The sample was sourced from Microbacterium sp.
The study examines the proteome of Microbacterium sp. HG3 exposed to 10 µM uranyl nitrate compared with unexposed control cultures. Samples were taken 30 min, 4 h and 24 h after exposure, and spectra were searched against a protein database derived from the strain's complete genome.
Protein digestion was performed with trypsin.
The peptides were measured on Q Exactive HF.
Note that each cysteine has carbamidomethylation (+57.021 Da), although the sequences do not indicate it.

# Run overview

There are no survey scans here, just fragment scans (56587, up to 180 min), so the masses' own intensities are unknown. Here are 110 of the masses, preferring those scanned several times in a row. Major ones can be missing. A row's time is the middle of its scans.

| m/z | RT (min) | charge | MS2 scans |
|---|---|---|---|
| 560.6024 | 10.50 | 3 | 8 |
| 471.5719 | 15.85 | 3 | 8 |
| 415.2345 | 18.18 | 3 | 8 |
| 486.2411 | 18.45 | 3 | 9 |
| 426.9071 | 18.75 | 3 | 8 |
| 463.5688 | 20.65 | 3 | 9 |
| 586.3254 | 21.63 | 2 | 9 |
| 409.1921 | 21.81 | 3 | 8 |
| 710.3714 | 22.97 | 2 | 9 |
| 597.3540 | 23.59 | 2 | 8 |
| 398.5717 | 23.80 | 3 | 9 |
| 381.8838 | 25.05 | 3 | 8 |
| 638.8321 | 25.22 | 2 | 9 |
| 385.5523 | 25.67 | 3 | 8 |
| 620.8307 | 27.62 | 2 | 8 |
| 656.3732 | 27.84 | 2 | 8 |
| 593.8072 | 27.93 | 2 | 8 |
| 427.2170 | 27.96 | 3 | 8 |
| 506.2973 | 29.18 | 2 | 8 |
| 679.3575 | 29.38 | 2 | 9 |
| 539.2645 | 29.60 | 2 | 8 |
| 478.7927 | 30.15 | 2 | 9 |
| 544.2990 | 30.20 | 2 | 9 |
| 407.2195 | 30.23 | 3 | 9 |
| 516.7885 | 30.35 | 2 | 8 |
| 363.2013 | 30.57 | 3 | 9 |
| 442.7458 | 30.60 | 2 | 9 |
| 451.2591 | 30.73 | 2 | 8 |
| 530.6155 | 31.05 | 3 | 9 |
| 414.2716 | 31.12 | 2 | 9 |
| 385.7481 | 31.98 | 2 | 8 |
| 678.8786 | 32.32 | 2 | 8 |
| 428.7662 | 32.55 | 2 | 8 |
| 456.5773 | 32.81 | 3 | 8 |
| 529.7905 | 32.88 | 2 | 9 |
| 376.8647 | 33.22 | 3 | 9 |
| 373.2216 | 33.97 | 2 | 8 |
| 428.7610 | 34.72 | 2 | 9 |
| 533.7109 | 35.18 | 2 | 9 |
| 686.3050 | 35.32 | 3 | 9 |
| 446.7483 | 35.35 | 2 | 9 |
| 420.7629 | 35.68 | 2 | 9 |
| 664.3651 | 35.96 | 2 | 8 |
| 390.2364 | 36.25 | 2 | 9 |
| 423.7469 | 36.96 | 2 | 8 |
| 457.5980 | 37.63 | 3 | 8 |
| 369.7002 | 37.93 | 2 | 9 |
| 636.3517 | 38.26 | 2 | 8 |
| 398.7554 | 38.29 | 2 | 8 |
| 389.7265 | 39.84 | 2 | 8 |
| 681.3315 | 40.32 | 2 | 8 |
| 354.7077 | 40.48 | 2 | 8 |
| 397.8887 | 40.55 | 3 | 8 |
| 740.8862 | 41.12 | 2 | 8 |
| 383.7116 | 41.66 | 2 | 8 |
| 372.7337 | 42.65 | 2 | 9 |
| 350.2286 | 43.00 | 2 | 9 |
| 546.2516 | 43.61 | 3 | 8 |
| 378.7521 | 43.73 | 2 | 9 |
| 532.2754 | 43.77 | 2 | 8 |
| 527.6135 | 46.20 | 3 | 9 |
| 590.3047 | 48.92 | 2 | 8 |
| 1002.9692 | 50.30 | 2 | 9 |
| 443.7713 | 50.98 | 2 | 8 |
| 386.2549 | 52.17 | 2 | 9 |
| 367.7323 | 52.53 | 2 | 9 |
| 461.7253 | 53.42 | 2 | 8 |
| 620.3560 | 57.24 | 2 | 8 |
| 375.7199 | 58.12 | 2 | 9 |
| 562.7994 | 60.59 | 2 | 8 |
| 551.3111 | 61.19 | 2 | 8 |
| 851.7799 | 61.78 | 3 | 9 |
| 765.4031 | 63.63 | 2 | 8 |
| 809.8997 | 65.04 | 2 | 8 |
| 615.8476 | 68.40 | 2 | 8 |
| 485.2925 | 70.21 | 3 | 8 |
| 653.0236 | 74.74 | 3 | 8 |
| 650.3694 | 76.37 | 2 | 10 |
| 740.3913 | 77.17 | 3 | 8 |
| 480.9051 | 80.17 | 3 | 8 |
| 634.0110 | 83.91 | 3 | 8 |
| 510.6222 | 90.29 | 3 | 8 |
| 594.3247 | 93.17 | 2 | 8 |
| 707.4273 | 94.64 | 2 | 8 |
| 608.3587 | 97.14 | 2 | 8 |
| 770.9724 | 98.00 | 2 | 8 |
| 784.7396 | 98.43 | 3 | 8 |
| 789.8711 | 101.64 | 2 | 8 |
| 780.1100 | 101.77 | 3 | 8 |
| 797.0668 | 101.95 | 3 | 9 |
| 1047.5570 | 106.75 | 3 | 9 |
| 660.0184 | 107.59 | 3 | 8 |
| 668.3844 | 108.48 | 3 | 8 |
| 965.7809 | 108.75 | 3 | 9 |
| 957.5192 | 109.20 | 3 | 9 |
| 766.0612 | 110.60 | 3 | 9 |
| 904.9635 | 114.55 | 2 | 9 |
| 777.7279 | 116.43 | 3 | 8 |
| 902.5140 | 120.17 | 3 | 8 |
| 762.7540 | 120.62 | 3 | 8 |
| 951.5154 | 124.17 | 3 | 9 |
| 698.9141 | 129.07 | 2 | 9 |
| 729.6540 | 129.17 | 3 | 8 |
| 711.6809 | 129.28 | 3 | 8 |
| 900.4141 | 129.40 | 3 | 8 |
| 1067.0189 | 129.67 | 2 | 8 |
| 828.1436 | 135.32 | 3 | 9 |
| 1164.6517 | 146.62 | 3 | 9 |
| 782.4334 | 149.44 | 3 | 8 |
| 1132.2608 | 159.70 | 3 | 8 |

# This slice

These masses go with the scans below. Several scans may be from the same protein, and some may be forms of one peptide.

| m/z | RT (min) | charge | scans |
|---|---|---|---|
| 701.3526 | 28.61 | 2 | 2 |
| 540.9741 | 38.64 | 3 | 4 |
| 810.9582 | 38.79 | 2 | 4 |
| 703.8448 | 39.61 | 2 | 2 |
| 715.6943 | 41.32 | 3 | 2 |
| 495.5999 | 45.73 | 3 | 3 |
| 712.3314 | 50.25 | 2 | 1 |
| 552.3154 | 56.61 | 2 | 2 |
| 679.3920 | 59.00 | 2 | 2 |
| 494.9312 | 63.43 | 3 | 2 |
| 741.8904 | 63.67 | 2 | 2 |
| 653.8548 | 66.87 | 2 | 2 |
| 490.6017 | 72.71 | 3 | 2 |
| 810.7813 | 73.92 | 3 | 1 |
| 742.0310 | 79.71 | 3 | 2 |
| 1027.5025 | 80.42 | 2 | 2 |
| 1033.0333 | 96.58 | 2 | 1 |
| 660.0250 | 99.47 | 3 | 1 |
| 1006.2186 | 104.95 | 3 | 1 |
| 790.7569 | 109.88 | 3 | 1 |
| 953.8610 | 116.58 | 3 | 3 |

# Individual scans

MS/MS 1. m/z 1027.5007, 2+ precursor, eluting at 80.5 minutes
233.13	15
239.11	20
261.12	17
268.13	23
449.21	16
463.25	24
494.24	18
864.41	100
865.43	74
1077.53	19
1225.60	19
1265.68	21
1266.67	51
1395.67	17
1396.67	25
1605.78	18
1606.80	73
Fragment matches: 864.41 is y_8; 1396.67 is y_13 M+1; 1077.53 is y_10; 494.24 is y_4; 1395.67 is y_13; 261.12 is b_2; 449.21 is b_4; 233.13 is a_2
Proposed peptide: YPTSPLGNFNVPSSVSTMR
Estimated probability: 90%

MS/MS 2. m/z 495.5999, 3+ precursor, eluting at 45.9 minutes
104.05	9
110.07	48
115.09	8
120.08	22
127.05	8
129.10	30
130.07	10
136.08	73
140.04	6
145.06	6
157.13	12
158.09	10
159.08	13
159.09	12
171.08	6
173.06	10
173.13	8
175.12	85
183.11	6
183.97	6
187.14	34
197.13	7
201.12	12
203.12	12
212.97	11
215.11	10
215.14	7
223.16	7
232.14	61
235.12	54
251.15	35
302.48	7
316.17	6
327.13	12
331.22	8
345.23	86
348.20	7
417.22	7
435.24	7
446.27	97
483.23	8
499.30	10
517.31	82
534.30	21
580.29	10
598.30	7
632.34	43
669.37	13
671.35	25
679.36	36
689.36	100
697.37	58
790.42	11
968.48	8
Fragment matches: 689.36 is y_7; 446.27 is y_4; 345.23 is y_3; 175.12 is y_1; 517.31 is y_5; 136.08 is Imm-Y; 232.14 is y_2; 697.37 is b_6; 235.12 is internal PH; 110.07 is Imm-H; 632.34 is y_6; 679.36 is b_6-H2O; 251.15 is internal HL; 187.14 is internal TI-CO; 671.35 is y_7-H2O; 534.30 is b_5; 669.37 is a_6; 201.12 is internal LS; 215.11 is y_2-NH3; 173.06 is internal GD; 499.30 is y_5-H2O; 158.09 is y_1-NH3; 968.48 is b_9; 173.13 is internal LS-CO; 197.13 is b_2; 348.20 is internal PHL; 215.14 is internal TI; 223.16 is internal HL-CO; 183.11 is internal LS-H2O; 316.17 is b_3-H2O; 145.06 is internal GD-CO
Proposed peptide: VPHLSYVGDATIGR
Estimated probability: 99%

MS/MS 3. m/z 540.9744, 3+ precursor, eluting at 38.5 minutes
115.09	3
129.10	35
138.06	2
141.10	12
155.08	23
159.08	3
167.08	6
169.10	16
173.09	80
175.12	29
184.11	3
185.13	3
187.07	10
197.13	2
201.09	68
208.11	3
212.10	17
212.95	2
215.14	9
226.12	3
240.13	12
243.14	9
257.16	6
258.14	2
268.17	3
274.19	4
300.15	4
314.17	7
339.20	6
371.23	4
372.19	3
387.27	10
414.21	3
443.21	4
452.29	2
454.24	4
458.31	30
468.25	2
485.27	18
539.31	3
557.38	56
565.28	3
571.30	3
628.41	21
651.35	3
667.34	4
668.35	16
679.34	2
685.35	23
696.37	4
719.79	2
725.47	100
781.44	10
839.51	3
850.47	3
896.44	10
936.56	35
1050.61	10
Fragment matches: 725.47 is y_7; 173.09 is a_2; 201.09 is b_2; 557.38 is y_5; 936.56 is y_9; 458.31 is y_4; 175.12 is y_1; 685.35 is b_6; 628.41 is y_6; 485.27 is internal LEKN; 212.10 is internal NP; 169.10 is internal PA; 240.13 is internal EK-H2O; 141.10 is internal PA-CO; 1050.61 is y_10; 896.44 is b_8; 387.27 is y_3; 215.14 is internal EL-CO; 243.14 is internal EL; 314.17 is b_3; 339.20 is internal PAVA; 257.16 is y_2-NH3; 371.23 is internal LEK; 667.34 is b_6-H2O; 274.19 is y_2; 443.21 is b_4; 454.24 is internal KNPN; 268.17 is internal PAV; 571.30 is b_5; 184.11 is internal NP-CO; 372.19 is internal EKN; 839.51 is y_8; 185.13 is internal AL; 258.14 is internal EK; 452.29 is internal PAVAL
Proposed peptide: AELEKNPNPAVALVR
Estimated probability: 99%

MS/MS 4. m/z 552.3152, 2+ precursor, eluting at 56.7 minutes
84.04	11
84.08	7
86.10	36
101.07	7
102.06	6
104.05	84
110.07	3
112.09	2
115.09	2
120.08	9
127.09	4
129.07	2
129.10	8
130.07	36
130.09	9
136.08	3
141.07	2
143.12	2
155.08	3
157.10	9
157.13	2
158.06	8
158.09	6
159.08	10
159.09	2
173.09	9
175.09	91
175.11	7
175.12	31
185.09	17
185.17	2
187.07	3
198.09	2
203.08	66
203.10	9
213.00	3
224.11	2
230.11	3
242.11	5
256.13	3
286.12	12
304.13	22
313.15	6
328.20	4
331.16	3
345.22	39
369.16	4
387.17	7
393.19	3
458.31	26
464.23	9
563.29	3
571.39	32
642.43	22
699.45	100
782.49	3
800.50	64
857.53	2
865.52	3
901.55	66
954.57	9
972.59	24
Fragment matches: 699.45 is y_7; 175.09 is a_2; 104.05 is Imm-M; 901.55 is y_9; 203.08 is b_2; 800.50 is y_8; 345.22 is y_3; 86.10 is Imm-L/I; 571.39 is y_5; 175.12 is y_1; 458.31 is y_4; 972.59 is y_10; 304.13 is b_3; 642.43 is y_6; 185.09 is internal TT-H2O; 286.12 is b_3-H2O; 159.08 is internal TG; 203.10 is internal TT; 954.57 is y_10-H2O; 173.09 is internal AT; 101.07 is internal GA-CO; 387.17 is b_4-H2O; 158.09 is y_1-NH3; 328.20 is y_3-NH3; 331.16 is internal ATTG; 230.11 is internal TGA; 782.49 is y_8-H2O; 155.08 is internal AT-H2O; 112.09 is Imm-R-NH3; 141.07 is internal TG-H2O; 129.07 is internal GA
Proposed peptide: MATTGALIGLR
Estimated probability: 99%

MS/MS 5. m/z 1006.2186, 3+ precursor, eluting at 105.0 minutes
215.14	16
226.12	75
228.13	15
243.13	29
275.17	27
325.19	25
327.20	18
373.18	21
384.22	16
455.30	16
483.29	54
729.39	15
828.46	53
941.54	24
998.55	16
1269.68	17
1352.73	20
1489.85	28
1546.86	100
Fragment matches: 1546.86 is y_15; 828.46 is b_8; 1489.85 is y_14; 275.17 is y_3; 941.54 is b_9; 373.18 is b_3; 1352.73 is b_14-H2O; 1269.68 is b_13; 998.55 is b_10; 215.14 is internal TL; 729.39 is b_7
Proposed peptide: RTDATLAVIGAEATVGPFSFLRPGTVLGAK at M+1
Estimated probability: 90%

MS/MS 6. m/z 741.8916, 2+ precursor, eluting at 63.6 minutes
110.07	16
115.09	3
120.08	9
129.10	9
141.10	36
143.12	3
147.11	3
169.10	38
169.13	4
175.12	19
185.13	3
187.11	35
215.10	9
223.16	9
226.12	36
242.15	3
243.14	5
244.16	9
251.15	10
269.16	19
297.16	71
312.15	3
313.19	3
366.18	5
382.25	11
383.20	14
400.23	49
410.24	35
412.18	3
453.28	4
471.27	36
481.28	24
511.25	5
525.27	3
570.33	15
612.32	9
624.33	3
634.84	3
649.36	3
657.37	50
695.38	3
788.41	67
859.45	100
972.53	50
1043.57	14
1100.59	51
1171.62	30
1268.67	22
Fragment matches: 859.45 is y_8; 297.16 is internal APQ; 788.41 is y_7; 1100.59 is y_11; 657.37 is y_6; 972.53 is y_9; 400.23 is y_3; 169.10 is internal PA; 471.27 is y_4; 226.12 is internal PQ; 141.10 is internal PA-CO; 187.11 is a_2; 410.24 is internal PAGAL; 1171.62 is y_12; 481.28 is internal PAGALA; 1268.67 is y_13; 175.12 is y_1; 570.33 is y_5; 383.20 is y_3-NH3; 1043.57 is y_10; 215.10 is b_2; 511.25 is b_6; 312.15 is b_3; 185.13 is internal AL; 313.19 is internal AGAL; 634.84 is y_13²⁺; 624.33 is b_7; 242.15 is internal GAL; 695.38 is b_8
Proposed peptide: DVPAGALAMSVAPQR
Estimated probability: 99%

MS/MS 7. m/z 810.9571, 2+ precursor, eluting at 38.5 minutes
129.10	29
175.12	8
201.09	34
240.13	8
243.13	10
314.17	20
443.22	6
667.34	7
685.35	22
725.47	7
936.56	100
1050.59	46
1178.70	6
The same neutral mass as scan 3, in a different charge state and at about the same time. The peaks in common include that scan's b_2, b_3, b_4, b_6, y_1, y_7, y_9 and y_10.
Fragment matches: 936.56 is y_9; 1050.59 is y_10; 201.09 is b_2; 685.35 is b_6; 314.17 is b_3; 243.13 is internal EL; 175.12 is y_1; 667.34 is b_6-H2O; 725.47 is y_7; 1178.70 is y_11; 443.22 is b_4
Proposed peptide: AELEKNPNPAVALVR
Estimated probability: 99%

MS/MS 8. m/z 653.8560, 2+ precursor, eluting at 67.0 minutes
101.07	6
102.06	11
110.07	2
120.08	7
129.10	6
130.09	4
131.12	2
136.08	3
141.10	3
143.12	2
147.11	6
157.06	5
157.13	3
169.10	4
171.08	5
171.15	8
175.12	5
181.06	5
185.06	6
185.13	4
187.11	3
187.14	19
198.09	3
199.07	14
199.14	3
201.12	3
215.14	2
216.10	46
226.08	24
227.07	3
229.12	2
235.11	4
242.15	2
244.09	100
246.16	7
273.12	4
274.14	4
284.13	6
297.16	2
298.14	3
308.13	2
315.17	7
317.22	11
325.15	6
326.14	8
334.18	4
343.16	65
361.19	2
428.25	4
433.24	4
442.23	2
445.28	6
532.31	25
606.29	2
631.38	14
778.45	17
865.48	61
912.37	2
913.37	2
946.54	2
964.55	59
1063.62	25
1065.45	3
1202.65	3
Fragment matches: 244.09 is b_2; 343.16 is b_3; 865.48 is y_8; 964.55 is y_9; 216.10 is a_2; 1063.62 is y_10; 532.31 is y_5; 226.08 is b_2-H2O; 778.45 is y_7; 631.38 is y_6; 102.06 is Imm-E; 317.22 is y_3; 326.14 is b_3-NH3; 171.15 is internal VV-CO; 120.08 is Imm-F; 315.17 is a_3; 129.10 is y_1-H2O; 147.11 is y_1; 325.15 is b_3-H2O; 445.28 is y_4; 101.07 is Imm-Q; 169.10 is internal VS-H2O; 130.09 is y_1-NH3; 428.25 is y_4-NH3; 273.12 is internal SQG; 235.11 is internal SF; 334.18 is internal VSF; 433.24 is y_8²⁺; 227.07 is b_2-NH3; 187.11 is internal VS; 201.12 is internal EV-CO; 199.14 is internal VV; 946.54 is y_9-H2O; 442.23 is b_4; 229.12 is internal EV
Proposed peptide: NEVVSFVSQGLK
Estimated probability: 99%

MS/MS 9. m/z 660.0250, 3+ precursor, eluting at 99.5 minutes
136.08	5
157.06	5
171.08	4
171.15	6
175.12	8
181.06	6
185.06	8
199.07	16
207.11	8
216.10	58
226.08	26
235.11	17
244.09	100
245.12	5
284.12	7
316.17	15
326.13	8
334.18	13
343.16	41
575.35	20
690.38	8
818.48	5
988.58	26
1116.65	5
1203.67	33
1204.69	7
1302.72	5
Compared with scan 8, the neutral mass is about 671.36 Da heavier. Shared peaks include that scan's b_2 and b_3. Moved by the same mass: scan 8's y_1 to 818.48 (y_7 here), y_3 to 988.58 (y_9 here), y_4 to 1116.65 (y_10 here), y_5 to 1203.67 (y_11 here), y_6 to 1302.72 (y_12 here).
Fragment matches: 244.09 is b_2; 216.10 is a_2; 343.16 is b_3; 1203.67 is y_11; 988.58 is y_9; 226.08 is b_2-H2O; 575.35 is y_5; 235.11 is internal SF; 316.17 is internal VSF-H2O; 334.18 is internal VSF; 207.11 is internal SF-CO; 175.12 is y_1; 326.13 is b_3-NH3; 690.38 is y_6; 818.48 is y_7; 1116.65 is y_10; 1302.72 is y_12; 245.12 is y_2-NH3
Proposed peptide: NEVVSFVSQGLKDLSISR
Estimated probability: 99%

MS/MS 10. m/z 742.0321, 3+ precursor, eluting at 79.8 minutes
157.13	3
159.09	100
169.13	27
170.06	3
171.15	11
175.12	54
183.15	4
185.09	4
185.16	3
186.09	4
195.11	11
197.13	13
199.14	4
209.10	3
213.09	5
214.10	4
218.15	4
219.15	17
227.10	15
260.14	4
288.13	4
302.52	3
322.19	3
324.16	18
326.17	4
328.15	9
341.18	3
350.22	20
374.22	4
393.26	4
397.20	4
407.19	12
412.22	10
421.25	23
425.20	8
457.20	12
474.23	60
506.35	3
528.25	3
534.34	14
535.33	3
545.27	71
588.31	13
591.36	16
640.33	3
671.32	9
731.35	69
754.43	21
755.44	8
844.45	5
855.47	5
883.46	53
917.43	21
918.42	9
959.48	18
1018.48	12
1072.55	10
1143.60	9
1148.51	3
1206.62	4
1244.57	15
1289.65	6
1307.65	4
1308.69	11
Fragment matches: 159.09 is Imm-W; 545.27 is y_5; 731.35 is y_6; 474.23 is y_4; 175.12 is y_1; 883.46 is b_8; 421.25 is b_4; 917.43 is y_7; 754.43 is b_7; 350.22 is b_3; 324.16 is internal EPP; 591.36 is b_6; 227.10 is internal EP; 1244.57 is y_10; 534.34 is b_5; 1018.48 is y_8; 457.20 is y_4-NH3; 195.11 is internal PP; 328.15 is internal PET; 671.32 is y_11²⁺; 425.20 is internal PPET; 1289.65 is b_12-H2O; 260.14 is internal TW-CO; 393.26 is a_4; 185.09 is internal PS; 288.13 is internal TW; 1307.65 is b_12; 1206.62 is b_11; 209.10 is internal HA; 506.35 is a_5; 322.19 is internal LHA; 528.25 is y_5-NH3; 185.16 is a_2
Proposed peptide: VLHALGYEPPETWWAPSDR
Estimated probability: 99%

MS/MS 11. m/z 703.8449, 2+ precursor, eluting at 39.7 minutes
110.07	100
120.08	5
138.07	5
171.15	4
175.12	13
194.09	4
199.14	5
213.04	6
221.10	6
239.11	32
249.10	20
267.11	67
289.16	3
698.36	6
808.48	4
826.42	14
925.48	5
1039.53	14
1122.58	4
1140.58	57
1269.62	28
Fragment matches: 110.07 is Imm-H; 267.11 is b_2; 1140.58 is y_9; 239.11 is a_2; 1269.62 is y_10; 249.10 is b_2-H2O; 1039.53 is y_8; 826.42 is y_6; 175.12 is y_1; 698.36 is y_5; 120.08 is Imm-F; 925.48 is y_7; 1122.58 is y_9-H2O
Proposed peptide: HETNVQTFFQR
Estimated probability: 99%

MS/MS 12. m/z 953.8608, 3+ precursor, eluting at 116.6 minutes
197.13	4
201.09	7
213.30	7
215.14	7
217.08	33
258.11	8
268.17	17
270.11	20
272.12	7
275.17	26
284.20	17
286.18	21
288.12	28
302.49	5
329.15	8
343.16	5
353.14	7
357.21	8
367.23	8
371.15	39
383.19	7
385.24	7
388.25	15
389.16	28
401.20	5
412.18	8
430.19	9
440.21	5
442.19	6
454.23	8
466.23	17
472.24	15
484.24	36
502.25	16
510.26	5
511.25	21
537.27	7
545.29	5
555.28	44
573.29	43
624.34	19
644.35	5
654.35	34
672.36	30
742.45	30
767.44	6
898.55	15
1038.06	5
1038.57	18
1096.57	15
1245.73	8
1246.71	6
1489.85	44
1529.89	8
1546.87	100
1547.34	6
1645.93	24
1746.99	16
Fragment matches: 1546.87 is y_15; 555.28 is b_6-H2O; 1489.85 is y_14; 573.29 is b_6; 371.15 is b_4-H2O; 484.24 is b_5-H2O; 654.35 is b_7-H2O; 217.08 is b_2; 742.45 is y_8; 672.36 is b_7; 288.12 is b_3; 389.16 is b_4; 275.17 is y_3; 1645.93 is y_16; 286.18 is y_6-NH3²⁺; 270.11 is b_3-H2O; 284.20 is internal LAV; 1746.99 is y_17; 502.25 is b_5; 388.25 is y_4; 898.55 is y_9; 357.21 is internal ATLA; 258.11 is internal GAE; 329.15 is internal GAEA; 1245.73 is y_12; 215.14 is internal TL; 201.09 is internal AE; 385.24 is internal TLAV; 272.12 is internal AEA; 401.20 is internal DATL; 545.29 is a_6; 1038.06 is y_21²⁺; 197.13 is internal TL-H2O
Proposed peptide: TDATLAVIGAEATVGPFSFLRPGTVLGAK
Estimated probability: 99%

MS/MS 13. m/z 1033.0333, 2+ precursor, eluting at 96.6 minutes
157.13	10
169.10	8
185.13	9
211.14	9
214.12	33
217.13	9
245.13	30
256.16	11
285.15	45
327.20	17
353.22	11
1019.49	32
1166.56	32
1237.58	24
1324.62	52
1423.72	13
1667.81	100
Fragment matches: 1667.81 is y_16; 1324.62 is y_13; 285.15 is internal AAAA; 214.12 is internal AAA; 1166.56 is y_11; 1019.49 is y_10; 245.13 is internal PF; 1237.58 is y_12; 327.20 is b_4; 1423.72 is y_14; 256.16 is b_3; 157.13 is a_2; 185.13 is b_2; 217.13 is internal PF-CO; 169.10 is internal AP
Proposed peptide: IAAAAPFVSAFGVATECGIGR
Estimated probability: 90%

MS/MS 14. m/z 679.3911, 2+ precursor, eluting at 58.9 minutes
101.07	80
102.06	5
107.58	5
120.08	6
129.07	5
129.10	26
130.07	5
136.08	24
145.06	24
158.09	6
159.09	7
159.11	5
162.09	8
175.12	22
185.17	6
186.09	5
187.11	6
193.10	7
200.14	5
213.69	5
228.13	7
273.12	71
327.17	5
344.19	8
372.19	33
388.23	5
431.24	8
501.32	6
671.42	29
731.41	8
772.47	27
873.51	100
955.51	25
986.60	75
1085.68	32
Fragment matches: 873.51 is y_8; 101.07 is Imm-Q; 986.60 is y_9; 273.12 is b_3; 372.19 is b_4; 1085.68 is y_10; 671.42 is y_6; 772.47 is y_7; 145.06 is b_2; 175.12 is y_1; 344.19 is a_4; 228.13 is internal QV; 158.09 is y_1-NH3; 501.32 is y_4; 186.09 is internal GQ; 200.14 is internal QV-CO; 388.23 is y_3
Proposed peptide: SGQVITTGLINVR
Estimated probability: 99%

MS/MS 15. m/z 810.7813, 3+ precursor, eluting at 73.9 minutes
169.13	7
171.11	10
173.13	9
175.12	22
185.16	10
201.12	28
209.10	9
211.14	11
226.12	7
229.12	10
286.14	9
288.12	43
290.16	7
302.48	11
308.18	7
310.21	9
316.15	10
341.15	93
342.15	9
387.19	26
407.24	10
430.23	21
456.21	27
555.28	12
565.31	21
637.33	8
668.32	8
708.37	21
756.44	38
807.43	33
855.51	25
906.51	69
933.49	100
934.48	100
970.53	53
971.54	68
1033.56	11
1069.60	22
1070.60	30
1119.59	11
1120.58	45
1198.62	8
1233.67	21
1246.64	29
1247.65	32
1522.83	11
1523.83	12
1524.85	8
Fragment matches: 341.15 is internal PGAD; 906.51 is b_9; 971.54 is y_9 M+1; 970.53 is y_9; 756.44 is y_7; 807.43 is b_8; 1247.65 is b_13 M+1; 1070.60 is y_10 M+1; 1246.64 is b_13; 201.12 is b_2; 855.51 is y_8; 1069.60 is y_10; 430.23 is y_4; 708.37 is b_7; 1523.83 is y_15 M+1; 1522.83 is y_15; 407.24 is internal HAVV; 316.15 is b_3; 173.13 is a_2; 637.33 is b_6; 226.12 is internal PGA
Proposed peptide: VTDLAHAVVPGADLVDVGLRPGEK at M+2
Estimated probability: 98%

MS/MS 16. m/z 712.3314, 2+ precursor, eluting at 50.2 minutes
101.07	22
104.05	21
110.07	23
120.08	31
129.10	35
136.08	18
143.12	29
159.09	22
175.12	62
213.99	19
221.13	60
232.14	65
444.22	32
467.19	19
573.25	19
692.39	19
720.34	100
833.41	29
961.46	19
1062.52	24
Fragment matches: 720.34 is y_6; 232.14 is y_2; 175.12 is y_1; 444.22 is y_4; 120.08 is Imm-F; 833.41 is y_7; 1062.52 is y_9; 101.07 is Imm-Q; 104.05 is Imm-M
Proposed peptide: MTETQIFEPDGR
Estimated probability: 98%

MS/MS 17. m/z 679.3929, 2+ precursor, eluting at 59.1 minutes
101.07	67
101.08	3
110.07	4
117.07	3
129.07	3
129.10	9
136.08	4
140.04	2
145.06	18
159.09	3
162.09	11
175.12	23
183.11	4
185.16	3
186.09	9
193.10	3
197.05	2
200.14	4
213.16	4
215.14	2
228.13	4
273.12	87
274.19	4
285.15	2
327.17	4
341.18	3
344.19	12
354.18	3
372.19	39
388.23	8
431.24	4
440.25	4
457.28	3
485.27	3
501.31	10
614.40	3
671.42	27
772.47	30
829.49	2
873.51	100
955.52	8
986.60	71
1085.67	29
Same precursor as scan 14 and at about the same time. The peaks in common include that scan's y_1, y_3, y_4, y_6, y_7, y_8, y_9 and y_10.
Fragment matches: 873.51 is y_8; 273.12 is b_3; 986.60 is y_9; 101.07 is Imm-Q; 372.19 is b_4; 772.47 is y_7; 1085.67 is y_10; 671.42 is y_6; 175.12 is y_1; 145.06 is b_2; 344.19 is a_4; 501.31 is y_4; 186.09 is internal GQ; 388.23 is y_3; 213.16 is internal VI; 274.19 is y_2; 228.13 is internal QV; 200.14 is internal QV-CO; 185.16 is internal VI-CO; 614.40 is y_5; 354.18 is b_4-H2O; 485.27 is b_5; 457.28 is a_5; 117.07 is a_2; 215.14 is internal IT; 285.15 is internal GQV
Proposed peptide: SGQVITTGLINVR
Estimated probability: 99%

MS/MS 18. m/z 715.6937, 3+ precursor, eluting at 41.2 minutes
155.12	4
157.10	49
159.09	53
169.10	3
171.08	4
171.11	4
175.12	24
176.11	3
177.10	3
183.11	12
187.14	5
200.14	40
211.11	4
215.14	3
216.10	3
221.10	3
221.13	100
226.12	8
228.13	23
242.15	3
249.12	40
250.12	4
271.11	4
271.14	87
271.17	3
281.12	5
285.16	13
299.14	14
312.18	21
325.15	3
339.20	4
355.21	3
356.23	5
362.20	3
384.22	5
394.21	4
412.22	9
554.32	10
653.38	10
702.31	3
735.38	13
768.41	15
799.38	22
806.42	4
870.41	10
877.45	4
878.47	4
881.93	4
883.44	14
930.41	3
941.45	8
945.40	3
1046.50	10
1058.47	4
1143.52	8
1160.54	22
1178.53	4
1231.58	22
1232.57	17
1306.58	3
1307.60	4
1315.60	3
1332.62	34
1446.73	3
Fragment matches: 271.14 is b_3; 157.10 is b_2; 1332.62 is y_11; 175.12 is y_1; 1231.58 is y_10; 1160.54 is y_9; 312.18 is y_2; 768.41 is y_6; 883.44 is y_7; 285.16 is internal NLG; 1046.50 is y_8; 653.38 is y_5; 554.32 is y_4; 1143.52 is y_9-NH3; 384.22 is b_4; 356.23 is a_4; 216.10 is internal GAS; 1315.60 is y_11-NH3; 242.15 is internal LGA
Proposed peptide: GVNLGASTITANYDDVNKHR
Estimated probability: 99%

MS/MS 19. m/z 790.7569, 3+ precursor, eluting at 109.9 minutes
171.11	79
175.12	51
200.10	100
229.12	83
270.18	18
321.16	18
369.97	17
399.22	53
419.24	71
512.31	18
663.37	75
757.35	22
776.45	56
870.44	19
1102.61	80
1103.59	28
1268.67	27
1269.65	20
Fragment matches: 229.12 is internal VE; 1102.61 is y_9; 171.11 is b_2; 663.37 is y_5; 419.24 is y_3; 776.45 is y_6; 399.22 is b_4; 175.12 is y_1; 270.18 is b_3; 512.31 is b_5
Proposed peptide: GIVELIAERGDDPTQLMLPFR
Estimated probability: 90%

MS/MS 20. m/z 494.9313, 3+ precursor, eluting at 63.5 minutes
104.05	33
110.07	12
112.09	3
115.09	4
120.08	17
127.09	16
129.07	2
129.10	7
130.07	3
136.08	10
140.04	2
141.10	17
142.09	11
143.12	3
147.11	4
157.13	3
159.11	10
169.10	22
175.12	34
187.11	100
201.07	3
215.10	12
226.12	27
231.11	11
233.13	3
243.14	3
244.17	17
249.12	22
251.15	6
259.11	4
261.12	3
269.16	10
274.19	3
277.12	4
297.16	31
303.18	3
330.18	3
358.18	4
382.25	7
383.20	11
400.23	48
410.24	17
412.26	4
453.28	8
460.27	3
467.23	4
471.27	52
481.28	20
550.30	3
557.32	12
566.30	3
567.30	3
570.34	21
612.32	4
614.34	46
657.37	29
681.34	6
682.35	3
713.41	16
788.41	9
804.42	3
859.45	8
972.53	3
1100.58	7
The same neutral mass as scan 6, at another charge and at about the same time. Shared peaks include that scan's y_3, y_4, y_5, y_6, y_7, y_8, y_9 and y_11.
Fragment matches: 187.11 is a_2; 471.27 is y_4; 400.23 is y_3; 175.12 is y_1; 104.05 is Imm-M; 297.16 is internal APQ; 657.37 is y_6; 226.12 is internal PQ; 169.10 is internal PA; 570.34 is y_5; 481.28 is internal PAGALA; 410.24 is internal PAGAL; 141.10 is internal PA-CO; 215.10 is b_2; 383.20 is y_3-NH3; 788.41 is y_7; 859.45 is y_8; 1100.58 is y_11; 972.53 is y_9; 112.09 is Imm-R-NH3; 303.18 is y_2; 129.07 is internal AG
Proposed peptide: DVPAGALAMSVAPQR
Estimated probability: 99%

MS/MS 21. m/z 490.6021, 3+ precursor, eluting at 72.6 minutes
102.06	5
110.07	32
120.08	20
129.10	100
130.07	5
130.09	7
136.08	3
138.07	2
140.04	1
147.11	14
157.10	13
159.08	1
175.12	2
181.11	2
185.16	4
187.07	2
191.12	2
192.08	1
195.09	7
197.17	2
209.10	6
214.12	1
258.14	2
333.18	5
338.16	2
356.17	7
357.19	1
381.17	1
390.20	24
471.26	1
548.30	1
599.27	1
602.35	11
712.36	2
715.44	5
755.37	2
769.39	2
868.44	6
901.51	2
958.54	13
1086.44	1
Fragment matches: 129.10 is a_2; 110.07 is Imm-H; 390.20 is y_4; 120.08 is Imm-F; 147.11 is y_1; 157.10 is b_2; 958.54 is y_9; 602.35 is y_6; 130.09 is y_1-NH3; 356.17 is internal FAH; 195.09 is internal HG; 868.44 is b_8; 209.10 is internal AH; 102.06 is Imm-E; 333.18 is y_3; 130.07 is y_2-NH3²⁺; 715.44 is y_7; 755.37 is b_7; 901.51 is y_8; 187.07 is internal GE; 181.11 is internal AH-CO; 258.14 is y_2-H2O; 471.26 is y_5-H2O; 214.12 is internal VGG; 548.30 is y_10²⁺; 381.17 is internal HGW; 159.08 is internal GE-CO
Proposed peptide: GVFAHGWLLVGGEK
Estimated probability: 99%

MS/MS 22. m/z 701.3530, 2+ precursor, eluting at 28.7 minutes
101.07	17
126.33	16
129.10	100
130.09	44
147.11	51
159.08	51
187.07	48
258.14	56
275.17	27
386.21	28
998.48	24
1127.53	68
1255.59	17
Fragment matches: 129.10 is y_1-H2O; 1127.53 is b_11; 258.14 is y_2-NH3; 147.11 is y_1; 159.08 is a_2; 187.07 is b_2; 130.09 is y_1-NH3; 386.21 is y_3-H2O; 275.17 is y_2; 998.48 is b_10; 1255.59 is b_12; 101.07 is Imm-Q
Proposed peptide: DADGGVDRIVEQK
Estimated probability: 90%

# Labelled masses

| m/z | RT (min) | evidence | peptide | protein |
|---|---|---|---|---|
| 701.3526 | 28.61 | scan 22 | DADGGVDRIVEQK | glmU |
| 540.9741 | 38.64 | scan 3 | AELEKNPNPAVALVR | - |
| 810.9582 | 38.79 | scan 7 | AELEKNPNPAVALVR | - |
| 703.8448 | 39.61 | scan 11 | HETNVQTFFQR | metG |
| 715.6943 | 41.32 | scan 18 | GVNLGASTITANYDDVNKHR | glmU |
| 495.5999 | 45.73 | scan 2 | VPHLSYVGDATIGR | glmU |
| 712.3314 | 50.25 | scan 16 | MTETQIFEPDGR | - |
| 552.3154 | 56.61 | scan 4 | MATTGALIGLR | aroA |
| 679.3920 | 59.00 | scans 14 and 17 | SGQVITTGLINVR | - |
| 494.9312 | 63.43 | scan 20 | DVPAGALAMSVAPQR | glmU |
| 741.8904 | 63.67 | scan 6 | DVPAGALAMSVAPQR | glmU |
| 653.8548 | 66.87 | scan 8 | NEVVSFVSQGLK | metG |
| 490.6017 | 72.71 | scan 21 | GVFAHGWLLVGGEK | metG |
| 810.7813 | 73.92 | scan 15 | VTDLAHAVVPGADLVDVGLRPGEK at M+2 | - |
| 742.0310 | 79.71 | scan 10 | VLHALGYEPPETWWAPSDR | - |
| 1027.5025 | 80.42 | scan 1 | YPTSPLGNFNVPSSVSTMR | - |
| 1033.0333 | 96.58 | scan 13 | IAAAAPFVSAFGVATECGIGR | - |
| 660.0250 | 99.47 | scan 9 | NEVVSFVSQGLKDLSISR | metG |
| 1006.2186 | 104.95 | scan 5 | RTDATLAVIGAEATVGPFSFLRPGTVLGAK at M+1 | glmU |
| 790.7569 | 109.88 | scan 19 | GIVELIAERGDDPTQLMLPFR | - |
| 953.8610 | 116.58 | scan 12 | TDATLAVIGAEATVGPFSFLRPGTVLGAK | glmU |

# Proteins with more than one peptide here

- Scans 2, 5, 6, 12, 18, 20 and 22: 6 peptides of Bifunctional protein GlmU (glmU, A0AAD3ZY69, Microbacterium maritypicum). These scans cover residues 151-163, 318-347, 367-400 and 436-450 of its 476 residues.
- Scans 8, 9, 11 and 21: 4 peptides of Methionine--tRNA ligase (metG, A0AAJ5V8S7, Microbacterium maritypicum). These scans cover residues 103-113, 199-216 and 292-305 of its 530 residues.